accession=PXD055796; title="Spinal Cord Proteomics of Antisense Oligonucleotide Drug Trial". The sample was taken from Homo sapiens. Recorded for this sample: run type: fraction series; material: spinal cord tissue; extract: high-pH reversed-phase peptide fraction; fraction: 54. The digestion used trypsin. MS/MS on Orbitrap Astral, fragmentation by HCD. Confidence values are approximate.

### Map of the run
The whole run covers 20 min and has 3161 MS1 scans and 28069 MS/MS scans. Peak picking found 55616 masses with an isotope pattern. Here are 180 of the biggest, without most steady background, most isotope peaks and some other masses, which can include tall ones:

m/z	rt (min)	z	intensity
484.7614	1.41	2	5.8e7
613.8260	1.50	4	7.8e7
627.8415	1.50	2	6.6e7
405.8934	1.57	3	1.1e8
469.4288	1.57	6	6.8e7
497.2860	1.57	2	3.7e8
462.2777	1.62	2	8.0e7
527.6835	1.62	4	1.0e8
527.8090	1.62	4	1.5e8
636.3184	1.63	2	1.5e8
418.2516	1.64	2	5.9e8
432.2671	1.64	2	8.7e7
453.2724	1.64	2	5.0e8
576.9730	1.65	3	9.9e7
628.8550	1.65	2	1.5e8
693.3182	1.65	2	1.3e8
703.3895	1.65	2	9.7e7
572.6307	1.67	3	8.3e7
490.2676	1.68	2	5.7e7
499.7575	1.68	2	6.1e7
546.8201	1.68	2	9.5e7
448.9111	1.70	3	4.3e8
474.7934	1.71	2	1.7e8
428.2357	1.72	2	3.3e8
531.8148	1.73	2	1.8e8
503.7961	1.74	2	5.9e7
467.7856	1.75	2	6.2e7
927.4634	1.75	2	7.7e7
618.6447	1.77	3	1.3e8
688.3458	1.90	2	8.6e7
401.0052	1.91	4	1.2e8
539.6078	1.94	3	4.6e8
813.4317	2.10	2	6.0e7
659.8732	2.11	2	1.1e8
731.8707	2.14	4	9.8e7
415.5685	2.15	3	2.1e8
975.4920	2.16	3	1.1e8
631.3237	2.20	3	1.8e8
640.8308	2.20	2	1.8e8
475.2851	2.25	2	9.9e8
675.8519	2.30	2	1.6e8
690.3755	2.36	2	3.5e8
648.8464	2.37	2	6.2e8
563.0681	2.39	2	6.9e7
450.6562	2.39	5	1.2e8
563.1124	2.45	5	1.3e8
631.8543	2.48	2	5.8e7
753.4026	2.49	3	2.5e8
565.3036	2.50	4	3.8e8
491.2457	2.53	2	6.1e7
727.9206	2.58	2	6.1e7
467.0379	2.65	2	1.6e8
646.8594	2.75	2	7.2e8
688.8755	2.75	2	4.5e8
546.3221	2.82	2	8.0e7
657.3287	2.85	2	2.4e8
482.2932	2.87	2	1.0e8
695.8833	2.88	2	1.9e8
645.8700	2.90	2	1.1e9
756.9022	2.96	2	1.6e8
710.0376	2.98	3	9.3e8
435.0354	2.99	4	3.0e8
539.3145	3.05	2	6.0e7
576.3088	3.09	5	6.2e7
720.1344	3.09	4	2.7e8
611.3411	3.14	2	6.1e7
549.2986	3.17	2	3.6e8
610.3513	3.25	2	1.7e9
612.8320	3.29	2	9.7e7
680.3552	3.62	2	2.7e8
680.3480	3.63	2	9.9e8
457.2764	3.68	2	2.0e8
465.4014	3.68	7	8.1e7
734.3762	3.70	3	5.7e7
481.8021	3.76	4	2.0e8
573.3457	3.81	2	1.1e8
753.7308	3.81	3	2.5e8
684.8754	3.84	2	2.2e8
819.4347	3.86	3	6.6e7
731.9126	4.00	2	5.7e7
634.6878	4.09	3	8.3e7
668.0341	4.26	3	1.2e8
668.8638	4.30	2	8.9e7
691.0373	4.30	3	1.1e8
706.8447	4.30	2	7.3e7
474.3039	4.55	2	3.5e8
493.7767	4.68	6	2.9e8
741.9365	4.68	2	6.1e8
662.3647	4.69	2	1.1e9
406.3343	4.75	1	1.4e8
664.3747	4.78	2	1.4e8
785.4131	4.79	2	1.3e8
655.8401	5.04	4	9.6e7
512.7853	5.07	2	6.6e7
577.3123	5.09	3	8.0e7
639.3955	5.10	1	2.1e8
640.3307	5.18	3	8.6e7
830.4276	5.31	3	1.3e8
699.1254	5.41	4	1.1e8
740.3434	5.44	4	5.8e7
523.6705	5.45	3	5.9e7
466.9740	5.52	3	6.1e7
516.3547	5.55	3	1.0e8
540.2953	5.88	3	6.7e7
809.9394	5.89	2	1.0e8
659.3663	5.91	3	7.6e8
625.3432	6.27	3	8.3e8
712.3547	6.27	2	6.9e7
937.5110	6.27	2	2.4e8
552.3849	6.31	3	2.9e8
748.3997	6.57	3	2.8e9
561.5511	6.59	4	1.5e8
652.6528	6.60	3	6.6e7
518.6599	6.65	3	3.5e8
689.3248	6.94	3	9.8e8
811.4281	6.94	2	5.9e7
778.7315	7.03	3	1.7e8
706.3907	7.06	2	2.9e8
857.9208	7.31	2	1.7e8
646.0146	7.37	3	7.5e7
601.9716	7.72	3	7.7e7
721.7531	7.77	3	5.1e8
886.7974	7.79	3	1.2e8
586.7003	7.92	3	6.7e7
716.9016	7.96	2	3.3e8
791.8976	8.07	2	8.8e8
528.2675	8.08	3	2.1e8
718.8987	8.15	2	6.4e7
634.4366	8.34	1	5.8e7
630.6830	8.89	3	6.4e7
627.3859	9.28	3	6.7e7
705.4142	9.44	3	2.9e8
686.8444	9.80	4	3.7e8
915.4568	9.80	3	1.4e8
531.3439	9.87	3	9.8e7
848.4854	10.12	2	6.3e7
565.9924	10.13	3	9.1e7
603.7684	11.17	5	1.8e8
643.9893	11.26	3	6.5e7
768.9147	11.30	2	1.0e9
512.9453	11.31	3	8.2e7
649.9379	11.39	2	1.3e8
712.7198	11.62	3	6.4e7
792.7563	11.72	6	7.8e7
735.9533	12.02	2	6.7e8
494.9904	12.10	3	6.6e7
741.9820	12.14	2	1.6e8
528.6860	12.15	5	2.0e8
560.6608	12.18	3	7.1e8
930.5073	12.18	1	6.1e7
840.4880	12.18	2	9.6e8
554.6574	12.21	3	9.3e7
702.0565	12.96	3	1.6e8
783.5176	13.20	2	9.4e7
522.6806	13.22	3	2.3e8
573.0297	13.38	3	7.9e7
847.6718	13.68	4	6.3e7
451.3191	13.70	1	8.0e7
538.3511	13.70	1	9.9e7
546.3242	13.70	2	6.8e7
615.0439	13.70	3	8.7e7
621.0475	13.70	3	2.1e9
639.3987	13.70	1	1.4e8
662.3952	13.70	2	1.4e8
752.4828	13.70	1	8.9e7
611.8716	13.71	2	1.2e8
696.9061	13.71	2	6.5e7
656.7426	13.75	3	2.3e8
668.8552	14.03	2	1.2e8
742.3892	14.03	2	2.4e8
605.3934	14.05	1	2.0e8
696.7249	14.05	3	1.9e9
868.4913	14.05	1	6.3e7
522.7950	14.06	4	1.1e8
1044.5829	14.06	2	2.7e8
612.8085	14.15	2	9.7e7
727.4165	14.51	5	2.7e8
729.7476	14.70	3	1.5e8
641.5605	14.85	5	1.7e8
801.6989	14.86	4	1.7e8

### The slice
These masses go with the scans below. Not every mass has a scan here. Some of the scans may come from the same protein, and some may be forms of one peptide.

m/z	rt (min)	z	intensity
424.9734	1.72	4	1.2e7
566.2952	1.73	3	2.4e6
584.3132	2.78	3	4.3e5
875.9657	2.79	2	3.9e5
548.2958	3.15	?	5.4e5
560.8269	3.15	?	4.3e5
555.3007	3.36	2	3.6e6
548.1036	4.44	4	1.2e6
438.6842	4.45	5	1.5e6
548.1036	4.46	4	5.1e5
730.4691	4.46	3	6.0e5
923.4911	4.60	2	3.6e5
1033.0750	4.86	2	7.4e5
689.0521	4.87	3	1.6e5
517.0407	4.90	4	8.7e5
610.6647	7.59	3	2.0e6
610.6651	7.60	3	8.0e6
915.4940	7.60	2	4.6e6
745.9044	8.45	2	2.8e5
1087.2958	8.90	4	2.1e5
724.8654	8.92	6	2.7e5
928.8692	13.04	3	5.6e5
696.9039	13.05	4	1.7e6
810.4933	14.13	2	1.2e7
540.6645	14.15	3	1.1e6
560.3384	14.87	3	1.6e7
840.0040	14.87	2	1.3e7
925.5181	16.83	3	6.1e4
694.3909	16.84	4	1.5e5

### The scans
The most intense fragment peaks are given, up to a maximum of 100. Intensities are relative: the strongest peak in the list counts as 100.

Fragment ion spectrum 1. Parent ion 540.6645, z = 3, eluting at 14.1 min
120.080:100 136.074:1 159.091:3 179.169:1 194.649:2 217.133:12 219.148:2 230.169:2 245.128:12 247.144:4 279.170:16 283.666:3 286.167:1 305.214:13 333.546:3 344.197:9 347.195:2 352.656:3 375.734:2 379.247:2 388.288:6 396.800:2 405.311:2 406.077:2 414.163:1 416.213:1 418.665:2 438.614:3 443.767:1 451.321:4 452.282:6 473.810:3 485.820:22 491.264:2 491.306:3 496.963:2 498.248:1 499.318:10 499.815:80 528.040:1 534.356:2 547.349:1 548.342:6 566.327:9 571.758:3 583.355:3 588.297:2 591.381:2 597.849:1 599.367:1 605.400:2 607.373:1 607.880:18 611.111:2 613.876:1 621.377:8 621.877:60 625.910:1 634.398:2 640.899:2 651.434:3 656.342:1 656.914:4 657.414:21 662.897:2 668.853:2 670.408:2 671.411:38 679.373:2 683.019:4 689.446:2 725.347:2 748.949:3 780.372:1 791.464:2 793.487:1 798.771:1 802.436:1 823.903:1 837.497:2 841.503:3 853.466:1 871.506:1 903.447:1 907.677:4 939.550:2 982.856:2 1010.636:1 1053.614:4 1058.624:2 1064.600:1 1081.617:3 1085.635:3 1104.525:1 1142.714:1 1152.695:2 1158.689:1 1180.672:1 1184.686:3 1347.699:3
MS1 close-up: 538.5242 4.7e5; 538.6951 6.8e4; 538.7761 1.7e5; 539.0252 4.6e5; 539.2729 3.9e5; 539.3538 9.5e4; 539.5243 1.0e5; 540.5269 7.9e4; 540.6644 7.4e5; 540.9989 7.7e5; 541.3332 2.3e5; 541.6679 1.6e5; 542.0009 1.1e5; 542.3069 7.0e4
Sequence: [TMTpro]-FNK[TMTpro]PFVFL [firm]
Source protein: Alpha-1-antitrypsin (SERPINA1, P01009)
Peak labels:
| m/z | ion |
|---|---|
| 120.080 | Imm-F |
| 217.133 | int PF-28 |
| 219.148 | int FV-28 |
| 245.128 | int PF |
| 247.144 | int FV |
| 279.170 | y2 |
| 305.214 | whole tag |
| 344.197 | int PFV |
| 452.282 | b1 |
| 491.264 | int PFVF |
| 491.306 | b3-17(2+) |
| 499.815 | b3(2+) |
| 547.349 | int NK[TMTpro] |
| 548.342 | b4(2+) |
| 566.327 | b2 |
| 621.877 | b5(2+) |
| 662.897 | b6-17(2+) |
| 671.411 | b6(2+) |

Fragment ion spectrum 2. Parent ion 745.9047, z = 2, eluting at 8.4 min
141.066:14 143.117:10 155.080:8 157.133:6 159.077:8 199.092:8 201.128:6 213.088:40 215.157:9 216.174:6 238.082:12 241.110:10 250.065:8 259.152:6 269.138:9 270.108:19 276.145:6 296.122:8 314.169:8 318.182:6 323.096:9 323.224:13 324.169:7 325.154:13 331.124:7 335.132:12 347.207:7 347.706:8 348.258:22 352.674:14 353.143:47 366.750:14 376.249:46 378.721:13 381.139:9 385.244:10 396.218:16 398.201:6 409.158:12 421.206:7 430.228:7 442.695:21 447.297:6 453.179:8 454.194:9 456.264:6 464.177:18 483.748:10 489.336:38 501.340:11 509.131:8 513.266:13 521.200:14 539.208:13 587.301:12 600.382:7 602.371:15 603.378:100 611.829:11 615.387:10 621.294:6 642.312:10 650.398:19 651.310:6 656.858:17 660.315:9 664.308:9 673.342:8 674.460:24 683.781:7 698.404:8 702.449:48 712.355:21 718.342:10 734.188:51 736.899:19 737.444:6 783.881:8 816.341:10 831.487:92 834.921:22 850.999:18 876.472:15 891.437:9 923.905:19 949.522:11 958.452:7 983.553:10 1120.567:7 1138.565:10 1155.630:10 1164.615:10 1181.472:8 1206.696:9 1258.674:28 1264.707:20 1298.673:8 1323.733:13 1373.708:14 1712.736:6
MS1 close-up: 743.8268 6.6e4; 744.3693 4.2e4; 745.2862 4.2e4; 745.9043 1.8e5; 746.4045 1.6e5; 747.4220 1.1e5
Sequence: [TMTpro]-ALNVEPDGTGLT [firm]
Source protein: Peroxiredoxin-5, mitochondrial (PRDX5, P30044)
Peak labels:
| m/z | ion |
|---|---|
| 270.108 | int PDG |
| 331.124 | int DGTG |
| 348.258 | a1 |
| 376.249 | b1 |
| 430.228 | y5-18 |
| 489.336 | b2 |
| 603.378 | b3 |
| 642.312 | y7-18 |
| 660.315 | y7 |
| 702.449 | b4 |
| 736.899 | precursor-18(2+) |
| 831.487 | b5 |
| 1258.674 | b10 |

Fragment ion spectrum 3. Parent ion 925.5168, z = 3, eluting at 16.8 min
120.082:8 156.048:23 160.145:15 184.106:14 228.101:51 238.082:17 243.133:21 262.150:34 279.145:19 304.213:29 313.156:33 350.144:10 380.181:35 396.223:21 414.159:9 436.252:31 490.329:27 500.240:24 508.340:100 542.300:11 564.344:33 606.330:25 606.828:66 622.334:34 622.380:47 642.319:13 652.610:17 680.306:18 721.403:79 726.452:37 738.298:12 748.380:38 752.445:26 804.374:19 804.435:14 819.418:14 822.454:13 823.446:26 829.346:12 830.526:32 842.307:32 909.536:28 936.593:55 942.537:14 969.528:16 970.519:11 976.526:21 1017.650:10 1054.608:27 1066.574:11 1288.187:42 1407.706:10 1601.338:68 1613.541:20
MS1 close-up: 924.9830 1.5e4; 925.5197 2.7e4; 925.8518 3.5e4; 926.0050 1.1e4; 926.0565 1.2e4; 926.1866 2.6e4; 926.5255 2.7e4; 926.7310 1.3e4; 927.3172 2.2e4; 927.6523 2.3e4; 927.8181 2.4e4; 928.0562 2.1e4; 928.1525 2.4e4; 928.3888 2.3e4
Sequence: [TMTpro]-MWVTFLEGSSALNVLSLNGK[TMTpro] [good]
Source protein: Synaptojanin-1 (SYNJ1, O43426)
Peak labels:
| m/z | ion |
|---|---|
| 120.082 | Imm-F |
| 436.252 | b1 |
| 490.329 | y2-18 |
| 508.340 | y2 |
| 622.334 | b2 |
| 622.380 | y3 |
| 721.403 | b3 |
| 804.435 | b4-18 |
| 822.454 | b4 |
| 969.528 | b5 |

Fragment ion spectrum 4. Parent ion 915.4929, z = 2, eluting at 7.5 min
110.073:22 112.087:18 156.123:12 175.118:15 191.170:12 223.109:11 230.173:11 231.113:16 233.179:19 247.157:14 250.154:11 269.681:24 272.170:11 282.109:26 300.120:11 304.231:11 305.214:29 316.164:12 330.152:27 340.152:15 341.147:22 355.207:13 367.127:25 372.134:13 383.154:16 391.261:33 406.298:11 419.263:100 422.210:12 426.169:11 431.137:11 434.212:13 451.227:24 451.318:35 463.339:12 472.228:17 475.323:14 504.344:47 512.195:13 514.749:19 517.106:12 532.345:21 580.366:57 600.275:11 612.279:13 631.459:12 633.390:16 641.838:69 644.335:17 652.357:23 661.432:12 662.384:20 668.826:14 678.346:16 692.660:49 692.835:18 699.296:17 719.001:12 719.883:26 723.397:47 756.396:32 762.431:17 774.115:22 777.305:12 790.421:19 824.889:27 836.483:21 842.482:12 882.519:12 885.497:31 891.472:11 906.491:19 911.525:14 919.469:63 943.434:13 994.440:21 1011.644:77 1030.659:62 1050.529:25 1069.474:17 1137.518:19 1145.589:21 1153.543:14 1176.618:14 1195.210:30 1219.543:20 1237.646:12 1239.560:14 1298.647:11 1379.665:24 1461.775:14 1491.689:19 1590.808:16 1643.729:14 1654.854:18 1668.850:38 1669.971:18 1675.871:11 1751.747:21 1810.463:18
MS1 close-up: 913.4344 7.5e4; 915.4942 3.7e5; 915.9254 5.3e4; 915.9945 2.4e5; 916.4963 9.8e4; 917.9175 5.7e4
Sequence: [TMTpro]-NLEEEMSLEK[TMTpro] [firm]
Source protein: Synaptojanin-1 (SYNJ1, O43426)
Peak labels:
| m/z | ion |
|---|---|
| 305.214 | whole tag |
| 391.261 | a1 |
| 419.263 | b1 |
| 451.318 | y1 |
| 504.344 | a2 |
| 532.345 | b2 |
| 580.366 | y2 |
| 633.390 | a3 |
| 762.431 | a4 |
| 790.421 | b4 |
| 891.472 | a5 |
| 906.491 | precursor-18(2+) |
| 911.525 | y5 |
| 919.469 | b5 |
| 1050.529 | b6 |
| 1298.647 | y8 |
| 1379.665 | b9 |

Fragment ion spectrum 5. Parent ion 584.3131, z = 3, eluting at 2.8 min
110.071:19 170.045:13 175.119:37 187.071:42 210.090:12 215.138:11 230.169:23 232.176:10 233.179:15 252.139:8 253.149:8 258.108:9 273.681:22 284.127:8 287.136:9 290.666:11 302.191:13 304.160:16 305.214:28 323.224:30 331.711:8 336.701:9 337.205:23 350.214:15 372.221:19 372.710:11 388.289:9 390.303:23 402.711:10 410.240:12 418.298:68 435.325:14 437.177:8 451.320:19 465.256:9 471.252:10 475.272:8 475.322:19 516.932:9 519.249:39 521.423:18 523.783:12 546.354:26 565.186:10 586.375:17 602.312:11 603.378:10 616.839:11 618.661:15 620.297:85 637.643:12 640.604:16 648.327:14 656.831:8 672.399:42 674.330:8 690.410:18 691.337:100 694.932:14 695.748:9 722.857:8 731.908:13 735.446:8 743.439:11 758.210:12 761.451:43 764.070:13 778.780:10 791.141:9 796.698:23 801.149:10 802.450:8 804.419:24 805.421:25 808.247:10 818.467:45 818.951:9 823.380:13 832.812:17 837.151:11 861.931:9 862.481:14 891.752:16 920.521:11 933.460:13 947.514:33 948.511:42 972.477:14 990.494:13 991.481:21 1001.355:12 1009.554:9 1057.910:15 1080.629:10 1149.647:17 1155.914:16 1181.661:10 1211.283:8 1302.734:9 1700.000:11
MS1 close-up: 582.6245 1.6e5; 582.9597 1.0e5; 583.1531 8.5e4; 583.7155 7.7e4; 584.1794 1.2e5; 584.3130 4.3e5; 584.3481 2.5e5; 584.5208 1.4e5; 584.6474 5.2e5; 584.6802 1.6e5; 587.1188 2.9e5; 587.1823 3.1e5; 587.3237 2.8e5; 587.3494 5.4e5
Sequence: [TMTpro]-IQGSAGEIATSQER [firm]
Source protein: NFX1-type zinc finger-containing protein 1 (ZNFX1, Q9P2E3)
Peak labels:
| m/z | ion |
|---|---|
| 175.119 | y1 |
| 258.108 | int AGE |
| 287.136 | y2-17 |
| 304.160 | y2 |
| 305.214 | whole tag |
| 390.303 | a1 |
| 402.711 | y7(2+) |
| 418.298 | b1 |
| 519.249 | y4 |
| 546.354 | b2 |
| 603.378 | b3 |
| 620.297 | y5 |
| 672.399 | b4-18 |
| 690.410 | b4 |
| 691.337 | y6 |
| 743.439 | b5-18 |
| 761.451 | b5 |
| 804.419 | y7 |
| 818.467 | b6 |
| 933.460 | y8 |
| 947.514 | b7 |
| 972.477 | y9-18 |
| 990.494 | y9 |

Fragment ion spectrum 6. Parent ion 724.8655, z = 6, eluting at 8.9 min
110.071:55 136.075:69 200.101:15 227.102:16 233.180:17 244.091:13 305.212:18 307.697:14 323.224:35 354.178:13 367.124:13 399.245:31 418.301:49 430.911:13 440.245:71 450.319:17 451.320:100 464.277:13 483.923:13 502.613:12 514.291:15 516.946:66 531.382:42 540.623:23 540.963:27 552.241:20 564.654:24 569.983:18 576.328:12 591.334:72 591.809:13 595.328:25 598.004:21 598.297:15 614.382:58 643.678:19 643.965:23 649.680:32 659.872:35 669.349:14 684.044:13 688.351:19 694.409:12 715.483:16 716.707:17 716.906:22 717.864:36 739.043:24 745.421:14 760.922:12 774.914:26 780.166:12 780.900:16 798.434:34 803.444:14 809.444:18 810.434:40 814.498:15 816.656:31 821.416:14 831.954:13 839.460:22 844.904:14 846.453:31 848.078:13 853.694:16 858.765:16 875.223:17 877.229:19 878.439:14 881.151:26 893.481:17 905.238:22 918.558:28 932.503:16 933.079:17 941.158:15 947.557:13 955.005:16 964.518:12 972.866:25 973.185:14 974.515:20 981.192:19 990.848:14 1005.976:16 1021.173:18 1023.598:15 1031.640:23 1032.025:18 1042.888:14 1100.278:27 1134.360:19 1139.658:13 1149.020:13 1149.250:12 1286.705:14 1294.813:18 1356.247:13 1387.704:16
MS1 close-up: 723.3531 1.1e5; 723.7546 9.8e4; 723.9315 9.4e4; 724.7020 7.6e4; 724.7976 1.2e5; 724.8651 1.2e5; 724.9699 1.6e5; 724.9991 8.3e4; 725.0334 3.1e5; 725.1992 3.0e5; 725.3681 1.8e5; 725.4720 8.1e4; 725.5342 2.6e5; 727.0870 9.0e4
Sequence: [TMTpro]-K[TMTpro]EDAEHMVAAQQDTLDADIHIETEDQGMYK[TMTpro] [good]
Source protein: Brefeldin A-inhibited guanine nucleotide-exchange protein 2 (ARFGEF2, Q9Y6D5)
Peak labels:
| m/z | ion |
|---|---|
| 110.071 | Imm-H |
| 136.075 | Imm-Y |
| 305.212 | whole tag |
| 307.697 | y2(2+) |
| 440.245 | b6(3+) |
| 451.320 | y1 |
| 483.923 | b7(3+) |
| 516.946 | b8(3+) |
| 540.623 | b9(3+) |
| 540.963 | b9(3+)+i |
| 591.334 | b5(2+) |
| 614.382 | y2 |
| 649.680 | b12(3+) |
| 659.872 | b6(2+) |
| 745.421 | y3 |
| 774.914 | b8(2+) |
| 810.434 | b9(2+) |
| 821.416 | b17(3+) |

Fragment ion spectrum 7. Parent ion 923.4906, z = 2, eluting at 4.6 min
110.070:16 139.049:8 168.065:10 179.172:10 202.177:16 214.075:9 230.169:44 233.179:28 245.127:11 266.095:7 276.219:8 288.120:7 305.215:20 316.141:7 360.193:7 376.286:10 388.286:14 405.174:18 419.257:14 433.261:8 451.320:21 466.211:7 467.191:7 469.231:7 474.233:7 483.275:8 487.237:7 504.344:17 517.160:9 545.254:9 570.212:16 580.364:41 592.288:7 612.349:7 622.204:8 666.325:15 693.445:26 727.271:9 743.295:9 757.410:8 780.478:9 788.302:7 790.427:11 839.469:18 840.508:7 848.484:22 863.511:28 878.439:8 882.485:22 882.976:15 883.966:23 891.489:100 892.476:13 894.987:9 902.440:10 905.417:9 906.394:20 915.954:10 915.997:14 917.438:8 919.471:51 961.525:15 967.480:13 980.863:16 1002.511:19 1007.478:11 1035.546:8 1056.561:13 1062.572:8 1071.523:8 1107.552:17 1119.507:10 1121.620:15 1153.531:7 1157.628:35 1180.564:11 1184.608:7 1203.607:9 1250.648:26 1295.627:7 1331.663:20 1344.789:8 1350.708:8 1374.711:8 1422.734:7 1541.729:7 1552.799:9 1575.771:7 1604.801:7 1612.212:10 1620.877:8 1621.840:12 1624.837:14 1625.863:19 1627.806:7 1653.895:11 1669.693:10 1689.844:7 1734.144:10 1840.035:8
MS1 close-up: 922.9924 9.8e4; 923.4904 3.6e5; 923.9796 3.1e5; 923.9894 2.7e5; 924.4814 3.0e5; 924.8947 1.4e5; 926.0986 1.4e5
Against scan 4, the neutral mass is about 16.00 Da heavier. The peaks in common include scan 4's b1, b4, b5, y1 and y2.
Sequence: [TMTpro]-NLEEEM[Oxidation]SLEK[TMTpro] [firm]
Source protein: Synaptojanin-1 (SYNJ1, O43426)
Peak labels:
| m/z | ion |
|---|---|
| 305.215 | whole tag |
| 419.257 | b1 |
| 451.320 | y1 |
| 504.344 | a2 |
| 580.364 | y2 |
| 693.445 | y3 |
| 780.478 | y4 |
| 790.427 | b4 |
| 863.511 | y5-64 |
| 891.489 | precursor-64(2+) |
| 902.440 | b5-17 |
| 919.471 | b5 |
| 1002.511 | b6-64 |
| 1056.561 | y6 |
| 1153.531 | b7 |
| 1250.648 | y8-64 |
| 1331.663 | b9-64 |

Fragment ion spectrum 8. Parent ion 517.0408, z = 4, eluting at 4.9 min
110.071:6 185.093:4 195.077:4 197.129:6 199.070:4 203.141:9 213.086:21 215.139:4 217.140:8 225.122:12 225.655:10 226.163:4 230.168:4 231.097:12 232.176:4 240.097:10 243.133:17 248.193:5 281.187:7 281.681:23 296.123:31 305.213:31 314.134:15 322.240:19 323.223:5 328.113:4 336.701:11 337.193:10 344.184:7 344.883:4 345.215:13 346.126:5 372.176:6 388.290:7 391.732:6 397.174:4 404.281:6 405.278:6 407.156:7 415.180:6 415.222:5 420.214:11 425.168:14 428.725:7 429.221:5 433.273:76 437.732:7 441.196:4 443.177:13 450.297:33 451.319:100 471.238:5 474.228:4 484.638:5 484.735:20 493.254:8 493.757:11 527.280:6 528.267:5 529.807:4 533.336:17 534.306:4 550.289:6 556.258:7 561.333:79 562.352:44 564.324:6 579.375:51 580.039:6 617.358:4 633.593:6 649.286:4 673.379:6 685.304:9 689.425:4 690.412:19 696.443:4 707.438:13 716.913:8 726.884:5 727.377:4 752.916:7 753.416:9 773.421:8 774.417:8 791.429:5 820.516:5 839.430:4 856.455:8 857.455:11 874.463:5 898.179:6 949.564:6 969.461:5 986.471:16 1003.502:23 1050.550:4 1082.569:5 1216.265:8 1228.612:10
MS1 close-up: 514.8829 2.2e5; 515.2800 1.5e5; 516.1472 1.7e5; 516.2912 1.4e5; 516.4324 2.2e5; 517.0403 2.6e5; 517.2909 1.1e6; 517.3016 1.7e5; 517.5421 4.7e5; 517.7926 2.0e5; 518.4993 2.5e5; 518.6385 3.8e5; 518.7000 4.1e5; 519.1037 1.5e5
Sequence: [TMTpro]-QQPDTELEIQQK[TMTpro] [firm]
Source protein: Isoleucine--tRNA ligase, mitochondrial (IARS2, Q9NSE4)
Peak labels:
| m/z | ion |
|---|---|
| 185.093 | int PD-28 |
| 213.086 | int PD |
| 215.139 | int EL-28 |
| 225.122 | int EL-18 |
| 226.163 | y1(2+) |
| 231.097 | int TE |
| 243.133 | int EL |
| 281.681 | y2-17(2+) |
| 296.123 | int PDT-18 |
| 305.213 | whole tag |
| 314.134 | int PDT |
| 328.113 | int DTE-18 |
| 344.184 | int TEL |
| 346.126 | int DTE |
| 372.176 | int ELE |
| 405.278 | a1 |
| 433.273 | b1 |
| 443.177 | int PDTE |
| 451.319 | y1 |
| 533.336 | a2 |
| 556.258 | int PDTEL |
| 561.333 | b2 |
| 562.352 | y2-17 |
| 579.375 | y2 |
| 685.304 | int PDTELE |
| 689.425 | y3-18 |
| 690.412 | y3-17 |
| 707.438 | y3 |
| 752.916 | y10(2+) |
| 753.416 | y10(2+)+i |
| 773.421 | b4 |
| 820.516 | y4 |
| 856.455 | b5-18 |
| 874.463 | b5 |
| 949.564 | y5 |
| 986.471 | b6-17 |
| 1003.502 | b6 |
| 1228.612 | b8-17 |

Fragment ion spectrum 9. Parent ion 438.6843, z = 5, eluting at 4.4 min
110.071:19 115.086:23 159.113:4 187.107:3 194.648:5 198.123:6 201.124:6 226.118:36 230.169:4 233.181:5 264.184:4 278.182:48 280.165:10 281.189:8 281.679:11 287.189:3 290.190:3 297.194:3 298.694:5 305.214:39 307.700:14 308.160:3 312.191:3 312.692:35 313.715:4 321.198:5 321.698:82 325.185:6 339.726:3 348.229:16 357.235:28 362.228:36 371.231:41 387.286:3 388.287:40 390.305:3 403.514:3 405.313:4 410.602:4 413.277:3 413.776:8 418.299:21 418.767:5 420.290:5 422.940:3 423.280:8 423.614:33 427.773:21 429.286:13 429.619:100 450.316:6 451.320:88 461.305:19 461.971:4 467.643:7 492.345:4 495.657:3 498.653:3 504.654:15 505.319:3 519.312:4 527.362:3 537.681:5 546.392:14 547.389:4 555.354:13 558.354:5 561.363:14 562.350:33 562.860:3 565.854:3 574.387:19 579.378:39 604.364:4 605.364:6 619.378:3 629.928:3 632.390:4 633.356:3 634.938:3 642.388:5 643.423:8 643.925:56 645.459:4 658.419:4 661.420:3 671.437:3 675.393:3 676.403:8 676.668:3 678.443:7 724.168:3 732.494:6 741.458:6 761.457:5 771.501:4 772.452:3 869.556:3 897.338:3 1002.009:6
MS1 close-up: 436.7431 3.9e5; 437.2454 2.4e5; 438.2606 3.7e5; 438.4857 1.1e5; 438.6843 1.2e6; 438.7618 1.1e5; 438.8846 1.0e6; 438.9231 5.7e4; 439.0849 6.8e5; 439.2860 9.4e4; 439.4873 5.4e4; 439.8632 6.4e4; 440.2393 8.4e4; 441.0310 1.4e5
Sequence: [TMTpro]-LHSVLK[TMTpro]PQVQK[TMTpro] [firm]
Source protein: Synaptojanin-1 (SYNJ1, O43426)
Peak labels:
| m/z | ion |
|---|---|
| 110.071 | Imm-H |
| 159.113 | int SV-28 |
| 187.107 | int SV |
| 198.123 | int PQ-28 |
| 226.118 | int PQ |
| 278.182 | b2(2+) |
| 281.679 | y2-17(2+) |
| 290.190 | y2(2+) |
| 305.214 | whole tag |
| 312.692 | b3-18(2+) |
| 321.698 | b3(2+) |
| 325.185 | int PQV |
| 339.726 | y3(2+) |
| 362.228 | b4-18(2+) |
| 371.231 | b4(2+) |
| 390.305 | a1 |
| 418.299 | b1 |
| 418.767 | b5-18(2+) |
| 427.773 | b5(2+) |
| 429.619 | b6(3+) |
| 451.320 | y1 |
| 461.971 | b7(3+) |
| 504.654 | b8(3+) |
| 527.362 | a2 |
| 537.681 | b9(3+) |
| 546.392 | int LK[TMTpro] |
| 555.354 | b2 |
| 561.363 | y2-18 |
| 562.350 | y2-17 |
| 579.378 | y2 |
| 642.388 | b3 |
| 643.925 | b6(2+) |
| 645.459 | int VLK[TMTpro] |
| 658.419 | int K[TMTpro]PQ |
| 661.420 | y3-17 |
| 678.443 | y3 |
| 732.494 | int SVLK[TMTpro] |
| 741.458 | b4 |
| 771.501 | int LK[TMTpro]PQ |

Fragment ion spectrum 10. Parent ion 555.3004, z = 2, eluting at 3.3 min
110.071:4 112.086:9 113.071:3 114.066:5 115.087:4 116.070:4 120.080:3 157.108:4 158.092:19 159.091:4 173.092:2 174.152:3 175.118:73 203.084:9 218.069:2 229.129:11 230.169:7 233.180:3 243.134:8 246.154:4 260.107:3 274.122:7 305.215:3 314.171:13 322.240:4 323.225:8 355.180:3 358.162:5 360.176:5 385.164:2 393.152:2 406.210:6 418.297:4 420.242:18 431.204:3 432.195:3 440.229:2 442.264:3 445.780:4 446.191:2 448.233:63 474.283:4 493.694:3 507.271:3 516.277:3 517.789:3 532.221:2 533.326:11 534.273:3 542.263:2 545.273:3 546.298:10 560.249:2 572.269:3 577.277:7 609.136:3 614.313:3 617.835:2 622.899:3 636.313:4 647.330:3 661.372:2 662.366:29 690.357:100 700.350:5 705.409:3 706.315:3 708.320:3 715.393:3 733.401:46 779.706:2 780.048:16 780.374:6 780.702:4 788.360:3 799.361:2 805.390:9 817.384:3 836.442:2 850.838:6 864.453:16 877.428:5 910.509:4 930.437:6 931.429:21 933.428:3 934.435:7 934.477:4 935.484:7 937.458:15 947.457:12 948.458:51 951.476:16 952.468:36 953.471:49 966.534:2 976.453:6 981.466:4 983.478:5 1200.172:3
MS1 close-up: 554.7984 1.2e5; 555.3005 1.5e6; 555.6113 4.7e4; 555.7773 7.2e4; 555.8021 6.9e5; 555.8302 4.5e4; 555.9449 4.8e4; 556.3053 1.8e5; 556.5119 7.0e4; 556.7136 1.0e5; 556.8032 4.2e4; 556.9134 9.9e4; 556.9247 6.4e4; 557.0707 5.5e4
Sequence: [TMTpro]-DLEAMAR [firm]
Source protein: Surfeit locus protein 1 (SURF1, Q15526)
Peak labels:
| m/z | ion |
|---|---|
| 112.086 | Imm-R-17 |
| 157.108 | y1-18 |
| 158.092 | y1-17 |
| 175.118 | y1 |
| 203.084 | int AM |
| 229.129 | y2-17 |
| 243.134 | int LE |
| 246.154 | y2 |
| 274.122 | int AMA |
| 305.215 | whole tag |
| 314.171 | int LEA |
| 420.242 | b1 |
| 431.204 | y4-17 |
| 448.233 | y4 |
| 533.326 | b2 |
| 546.298 | precursor-18(2+) |
| 560.249 | y5-17 |
| 577.277 | y5 |
| 662.366 | b3 |
| 690.357 | y6 |
| 705.409 | a4 |
| 715.393 | b4-18 |
| 733.401 | b4 |
| 864.453 | b5 |
| 935.484 | b6 |

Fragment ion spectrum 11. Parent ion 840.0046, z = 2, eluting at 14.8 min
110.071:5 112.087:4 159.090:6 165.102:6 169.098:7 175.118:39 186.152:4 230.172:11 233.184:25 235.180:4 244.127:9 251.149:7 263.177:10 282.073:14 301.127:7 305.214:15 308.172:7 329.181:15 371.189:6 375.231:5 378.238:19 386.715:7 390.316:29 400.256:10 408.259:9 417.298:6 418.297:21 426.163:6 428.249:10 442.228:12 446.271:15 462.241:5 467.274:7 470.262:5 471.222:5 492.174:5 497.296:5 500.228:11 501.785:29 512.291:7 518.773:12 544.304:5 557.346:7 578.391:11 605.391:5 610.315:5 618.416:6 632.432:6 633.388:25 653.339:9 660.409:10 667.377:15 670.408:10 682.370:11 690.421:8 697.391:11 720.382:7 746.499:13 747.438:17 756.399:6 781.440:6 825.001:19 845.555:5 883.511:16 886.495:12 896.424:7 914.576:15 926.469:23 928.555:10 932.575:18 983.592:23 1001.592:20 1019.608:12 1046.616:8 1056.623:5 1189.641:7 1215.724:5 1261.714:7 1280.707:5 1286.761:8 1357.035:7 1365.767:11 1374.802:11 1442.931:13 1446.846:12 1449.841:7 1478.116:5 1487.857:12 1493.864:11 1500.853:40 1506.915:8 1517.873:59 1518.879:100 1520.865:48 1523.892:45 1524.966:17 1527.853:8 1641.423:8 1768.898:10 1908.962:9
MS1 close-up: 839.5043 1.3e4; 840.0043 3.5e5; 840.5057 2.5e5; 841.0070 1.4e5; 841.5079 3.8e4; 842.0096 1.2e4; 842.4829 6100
Sequence: [TMTpro]-ISQIVSSITASLR [firm]
Source protein: Tubulin alpha-1B chain (TUBA1B, P68363) (or a close relative)
Peak labels:
| m/z | ion |
|---|---|
| 112.087 | Imm-R-17 |
| 175.118 | y1 |
| 305.214 | whole tag |
| 329.181 | int SQI |
| 375.231 | y3 |
| 418.297 | b1 |
| 428.249 | int SQIV |
| 446.271 | y4 |
| 467.274 | y9(2+) |
| 605.391 | a3 |
| 633.388 | b3 |
| 660.409 | y6 |
| 747.438 | y7 |
| 845.555 | b5 |
| 914.576 | b6-18 |
| 932.575 | b6 |
| 1001.592 | b7-18 |
| 1019.608 | b7 |
| 1046.616 | y10 |
| 1215.724 | b9-18 |
| 1261.714 | y12 |
| 1286.761 | b10-18 |
| 1374.802 | b11-17 |
| 1487.857 | b12-17 |

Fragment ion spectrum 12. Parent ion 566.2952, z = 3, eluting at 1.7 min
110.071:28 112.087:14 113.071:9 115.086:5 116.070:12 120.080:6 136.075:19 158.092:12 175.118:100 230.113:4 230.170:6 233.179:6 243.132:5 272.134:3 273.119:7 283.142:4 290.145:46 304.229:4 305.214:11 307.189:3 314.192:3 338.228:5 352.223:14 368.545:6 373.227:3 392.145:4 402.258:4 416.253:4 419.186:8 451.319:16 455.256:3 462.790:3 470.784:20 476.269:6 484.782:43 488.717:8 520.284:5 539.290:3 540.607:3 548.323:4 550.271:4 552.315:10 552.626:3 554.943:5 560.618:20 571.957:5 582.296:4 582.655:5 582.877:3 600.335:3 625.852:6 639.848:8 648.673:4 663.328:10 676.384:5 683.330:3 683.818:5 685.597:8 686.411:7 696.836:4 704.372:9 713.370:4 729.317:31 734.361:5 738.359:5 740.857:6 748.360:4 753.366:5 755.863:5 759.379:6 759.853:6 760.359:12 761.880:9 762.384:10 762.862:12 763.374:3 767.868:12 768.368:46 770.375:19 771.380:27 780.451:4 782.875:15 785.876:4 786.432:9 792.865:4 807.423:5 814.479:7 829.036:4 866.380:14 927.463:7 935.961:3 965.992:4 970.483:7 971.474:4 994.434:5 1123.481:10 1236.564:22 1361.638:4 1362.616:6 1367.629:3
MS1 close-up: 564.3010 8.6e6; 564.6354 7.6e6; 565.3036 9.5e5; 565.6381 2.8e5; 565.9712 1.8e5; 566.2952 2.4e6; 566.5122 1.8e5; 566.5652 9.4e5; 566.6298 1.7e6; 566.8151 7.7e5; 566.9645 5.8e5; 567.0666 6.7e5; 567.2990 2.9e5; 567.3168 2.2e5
Sequence: [TMTpro]-RIEQHYFEDR [firm]
Source protein: Metaxin-2 (MTX2, O75431)
Peak labels:
| m/z | ion |
|---|---|
| 110.071 | Imm-H |
| 112.087 | Imm-R-17 |
| 120.080 | Imm-F |
| 136.075 | Imm-Y |
| 158.092 | y1-17 |
| 175.118 | y1 |
| 243.132 | int IE |
| 272.134 | y2-18 |
| 273.119 | y2-17 |
| 290.145 | y2 |
| 305.214 | whole tag |
| 352.223 | b3(2+) |
| 392.145 | int FED |
| 416.253 | b4(2+) |
| 419.186 | y3 |
| 476.269 | b5-17(2+) |
| 484.782 | b5(2+) |
| 488.717 | y7-18(2+) |
| 560.618 | precursor-17(3+) |
| 639.848 | b7(2+) |
| 686.411 | b3-17 |
| 704.372 | b8(2+) |
| 729.317 | y5 |
| 753.366 | b9-17(2+) |
| 761.880 | b9(2+) |
| 762.384 | b9(2+)+i |
| 814.479 | b4-17 |
| 866.380 | y6 |
| 994.434 | y7 |
| 1123.481 | y8 |
| 1236.564 | y9 |

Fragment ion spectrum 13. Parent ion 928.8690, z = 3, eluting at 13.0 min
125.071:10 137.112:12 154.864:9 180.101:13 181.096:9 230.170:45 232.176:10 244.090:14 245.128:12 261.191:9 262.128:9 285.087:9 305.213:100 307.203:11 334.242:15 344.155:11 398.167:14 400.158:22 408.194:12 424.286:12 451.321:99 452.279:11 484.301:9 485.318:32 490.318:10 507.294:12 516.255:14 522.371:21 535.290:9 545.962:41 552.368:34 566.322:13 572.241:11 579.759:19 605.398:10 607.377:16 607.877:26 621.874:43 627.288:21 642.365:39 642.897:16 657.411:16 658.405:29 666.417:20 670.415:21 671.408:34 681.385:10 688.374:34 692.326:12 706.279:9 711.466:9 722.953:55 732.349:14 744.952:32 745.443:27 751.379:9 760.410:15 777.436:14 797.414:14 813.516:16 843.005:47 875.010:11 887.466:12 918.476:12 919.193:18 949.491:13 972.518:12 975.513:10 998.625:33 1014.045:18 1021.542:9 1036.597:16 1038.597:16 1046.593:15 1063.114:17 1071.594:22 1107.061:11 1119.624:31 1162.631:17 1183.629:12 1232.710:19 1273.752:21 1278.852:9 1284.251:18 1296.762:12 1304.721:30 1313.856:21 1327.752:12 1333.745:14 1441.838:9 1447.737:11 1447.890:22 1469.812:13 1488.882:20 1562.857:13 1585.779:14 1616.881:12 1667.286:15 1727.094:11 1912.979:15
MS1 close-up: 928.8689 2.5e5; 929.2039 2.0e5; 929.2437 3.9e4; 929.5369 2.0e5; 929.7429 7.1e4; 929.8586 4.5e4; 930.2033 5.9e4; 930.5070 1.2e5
Against scan 1, this peptide measures about 1164.61 Da heavier. The peaks in common include scan 1's b1, b2, b5(2+) and b6(2+).
Sequence: [TMTpro]-FNK[TMTpro]PFVFLM[Oxidation]IEQNTK[TMTpro] [firm]
Source protein: Alpha-1-antitrypsin (SERPINA1, P01009)
Peak labels:
| m/z | ion |
|---|---|
| 305.213 | whole tag |
| 344.155 | int QNT |
| 408.194 | int FLM[Oxidation] |
| 424.286 | a1 |
| 451.321 | y1 |
| 452.279 | b1 |
| 507.294 | int FVFL |
| 552.368 | y2 |
| 566.322 | b2 |
| 621.874 | b5(2+) |
| 666.417 | y3 |
| 671.408 | b6(2+) |
| 744.952 | b7(2+) |
| 751.379 | int PFVFLM[Oxidation] |
| 777.436 | y4-17 |
| 875.010 | b9(2+) |
| 998.625 | b3 |
| 1036.597 | y6 |
| 1119.624 | y7-64 |
| 1183.629 | y7 |
| 1232.710 | y8-64 |
| 1488.882 | b7 |

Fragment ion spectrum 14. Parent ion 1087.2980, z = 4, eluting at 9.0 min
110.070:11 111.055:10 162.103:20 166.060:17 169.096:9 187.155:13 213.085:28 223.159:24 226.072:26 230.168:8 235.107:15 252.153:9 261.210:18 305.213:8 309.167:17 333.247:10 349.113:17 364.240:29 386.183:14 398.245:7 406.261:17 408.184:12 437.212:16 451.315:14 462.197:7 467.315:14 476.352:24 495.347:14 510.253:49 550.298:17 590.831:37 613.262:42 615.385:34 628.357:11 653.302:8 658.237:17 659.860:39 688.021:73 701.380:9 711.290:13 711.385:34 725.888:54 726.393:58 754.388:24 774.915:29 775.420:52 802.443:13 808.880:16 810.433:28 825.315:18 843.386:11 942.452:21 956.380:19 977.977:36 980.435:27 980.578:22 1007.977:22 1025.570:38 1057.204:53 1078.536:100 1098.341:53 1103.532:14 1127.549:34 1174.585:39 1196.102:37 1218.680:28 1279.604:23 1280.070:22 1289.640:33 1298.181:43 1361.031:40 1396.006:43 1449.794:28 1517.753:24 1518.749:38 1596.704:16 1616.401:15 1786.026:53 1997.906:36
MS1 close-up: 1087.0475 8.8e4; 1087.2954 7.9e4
Sequence: [TMTpro]-K[TMTpro]EDAEHMVAAQQDTLDADIHIETEDQGMYK[TMTpro] as its M+2 isotope [good]
Source protein: Brefeldin A-inhibited guanine nucleotide-exchange protein 2 (ARFGEF2, Q9Y6D5)
Peak labels:
| m/z | ion |
|---|---|
| 110.070 | Imm-H |
| 305.213 | whole tag |
| 451.315 | y1 |
| 659.860 | b6(2+) |
| 688.021 | b13(3+) |
| 774.915 | b8(2+) |
| 775.420 | b8(2+)+i |
| 802.443 | y4 |
| 810.433 | b9(2+) |
| 1174.585 | y7 |
| 1196.102 | b16(2+) |
| 1517.753 | y10 |
| 1518.749 | y10+i |

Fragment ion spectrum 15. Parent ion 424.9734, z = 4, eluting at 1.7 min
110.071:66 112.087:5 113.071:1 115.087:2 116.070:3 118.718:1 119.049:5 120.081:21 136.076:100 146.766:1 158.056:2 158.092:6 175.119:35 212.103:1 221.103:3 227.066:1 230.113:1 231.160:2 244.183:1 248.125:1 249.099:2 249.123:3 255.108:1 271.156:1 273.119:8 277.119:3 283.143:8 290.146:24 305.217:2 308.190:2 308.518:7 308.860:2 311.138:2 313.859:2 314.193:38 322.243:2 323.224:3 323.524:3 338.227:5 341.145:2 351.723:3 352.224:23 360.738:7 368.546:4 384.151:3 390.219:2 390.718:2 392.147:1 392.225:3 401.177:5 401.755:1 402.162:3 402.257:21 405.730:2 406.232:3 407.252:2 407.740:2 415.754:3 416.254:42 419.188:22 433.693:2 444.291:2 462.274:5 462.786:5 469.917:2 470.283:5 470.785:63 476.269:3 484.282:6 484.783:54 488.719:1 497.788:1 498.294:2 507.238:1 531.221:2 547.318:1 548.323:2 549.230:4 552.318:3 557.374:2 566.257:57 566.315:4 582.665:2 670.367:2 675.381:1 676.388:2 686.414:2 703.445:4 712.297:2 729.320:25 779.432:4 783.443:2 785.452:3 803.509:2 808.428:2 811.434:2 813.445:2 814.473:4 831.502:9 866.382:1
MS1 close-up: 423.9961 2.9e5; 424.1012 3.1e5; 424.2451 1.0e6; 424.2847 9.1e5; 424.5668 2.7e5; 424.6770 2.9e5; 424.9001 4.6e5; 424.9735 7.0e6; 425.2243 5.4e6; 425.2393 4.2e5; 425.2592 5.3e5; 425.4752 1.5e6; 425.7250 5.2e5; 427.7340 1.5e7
Same neutral mass as scan 12, in a different charge state and at about the same time. Recurring here: that scan's b3(2+), b4(2+), b5(2+), y1, y2, y3, y5 and y6.
Sequence: [TMTpro]-RIEQHYFEDR [firm]
Source protein: Metaxin-2 (MTX2, O75431)
Peak labels:
| m/z | ion |
|---|---|
| 110.071 | Imm-H |
| 112.087 | Imm-R-17 |
| 120.081 | Imm-F |
| 136.076 | Imm-Y |
| 158.092 | y1-17 |
| 175.119 | y1 |
| 231.160 | b1(2+) |
| 249.123 | int FE-28 |
| 273.119 | y2-17 |
| 277.119 | int FE |
| 283.143 | int YF-28 |
| 290.146 | y2 |
| 305.217 | whole tag |
| 311.138 | int YF |
| 323.524 | b5(3+) |
| 352.224 | b3(2+) |
| 392.147 | int FED |
| 401.177 | y3-18 |
| 402.162 | y3-17 |
| 407.252 | b4-18(2+) |
| 407.740 | b4-17(2+) |
| 416.254 | b4(2+) |
| 419.188 | y3 |
| 433.693 | y6(2+) |
| 469.917 | b8(3+) |
| 476.269 | b5-17(2+) |
| 484.783 | b5(2+) |
| 488.719 | y7-18(2+) |
| 549.230 | y4-17 |
| 557.374 | b2-17 |
| 566.257 | y4 |
| 566.315 | b6(2+) |
| 686.414 | b3-17 |
| 703.445 | b3 |
| 712.297 | y5-17 |
| 729.320 | y5 |
| 803.509 | a4 |
| 814.473 | b4-17 |
| 831.502 | b4 |
| 866.382 | y6 |

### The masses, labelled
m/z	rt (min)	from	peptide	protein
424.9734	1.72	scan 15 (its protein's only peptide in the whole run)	[TMTpro]-RIEQHYFEDR	MTX2 (rests on one peptide)
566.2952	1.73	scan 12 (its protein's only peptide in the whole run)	[TMTpro]-RIEQHYFEDR	MTX2 (rests on one peptide)
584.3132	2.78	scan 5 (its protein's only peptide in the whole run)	[TMTpro]-IQGSAGEIATSQER	ZNFX1 (rests on one peptide)
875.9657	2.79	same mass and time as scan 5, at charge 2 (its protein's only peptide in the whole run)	[TMTpro]-IQGSAGEIATSQER	ZNFX1 (rests on one peptide)
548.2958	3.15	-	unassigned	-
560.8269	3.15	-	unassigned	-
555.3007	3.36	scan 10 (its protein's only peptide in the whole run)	[TMTpro]-DLEAMAR	SURF1 (rests on one peptide)
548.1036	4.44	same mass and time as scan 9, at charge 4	[TMTpro]-LHSVLK[TMTpro]PQVQK[TMTpro]	SYNJ1
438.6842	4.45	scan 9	[TMTpro]-LHSVLK[TMTpro]PQVQK[TMTpro]	SYNJ1
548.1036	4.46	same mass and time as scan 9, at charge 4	[TMTpro]-LHSVLK[TMTpro]PQVQK[TMTpro]	SYNJ1
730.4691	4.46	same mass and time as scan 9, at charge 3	[TMTpro]-LHSVLK[TMTpro]PQVQK[TMTpro]	SYNJ1
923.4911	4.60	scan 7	[TMTpro]-NLEEEM[Oxidation]SLEK[TMTpro]	SYNJ1
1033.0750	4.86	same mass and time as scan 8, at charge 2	[TMTpro]-QQPDTELEIQQK[TMTpro]	IARS2
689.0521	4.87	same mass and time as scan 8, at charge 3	[TMTpro]-QQPDTELEIQQK[TMTpro]	IARS2
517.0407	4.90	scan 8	[TMTpro]-QQPDTELEIQQK[TMTpro]	IARS2
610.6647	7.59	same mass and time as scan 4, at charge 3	[TMTpro]-NLEEEMSLEK[TMTpro]	SYNJ1
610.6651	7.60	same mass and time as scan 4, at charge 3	[TMTpro]-NLEEEMSLEK[TMTpro]	SYNJ1
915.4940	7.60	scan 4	[TMTpro]-NLEEEMSLEK[TMTpro]	SYNJ1
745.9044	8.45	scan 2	[TMTpro]-ALNVEPDGTGLT	PRDX5
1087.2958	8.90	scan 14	[TMTpro]-K[TMTpro]EDAEHMVAAQQDTLDADIHIETEDQGMYK[TMTpro] as its M+2 isotope	ARFGEF2
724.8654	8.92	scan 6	[TMTpro]-K[TMTpro]EDAEHMVAAQQDTLDADIHIETEDQGMYK[TMTpro]	ARFGEF2
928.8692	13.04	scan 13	[TMTpro]-FNK[TMTpro]PFVFLM[Oxidation]IEQNTK[TMTpro]	SERPINA1
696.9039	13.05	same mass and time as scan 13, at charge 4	[TMTpro]-FNK[TMTpro]PFVFLM[Oxidation]IEQNTK[TMTpro]	SERPINA1
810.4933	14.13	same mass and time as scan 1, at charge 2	[TMTpro]-FNK[TMTpro]PFVFL	SERPINA1
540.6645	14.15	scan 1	[TMTpro]-FNK[TMTpro]PFVFL	SERPINA1
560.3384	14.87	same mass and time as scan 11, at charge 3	[TMTpro]-ISQIVSSITASLR	TUBA1B (or a close relative)
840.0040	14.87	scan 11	[TMTpro]-ISQIVSSITASLR	TUBA1B (or a close relative)
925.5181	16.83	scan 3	[TMTpro]-MWVTFLEGSSALNVLSLNGK[TMTpro]	SYNJ1
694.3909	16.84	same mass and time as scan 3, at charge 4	[TMTpro]-MWVTFLEGSSALNVLSLNGK[TMTpro]	SYNJ1

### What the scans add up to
- Scans 1 and 13: 2 peptides of Alpha-1-antitrypsin (SERPINA1, P01009). These scans cover residues 390-404 of its 418 residues.
- Scans 3, 4, 7 and 9: 3 peptides of Synaptojanin-1 (SYNJ1, O43426). These scans cover residues 347-357, 938-957 and 976-985 of its 1573 residues.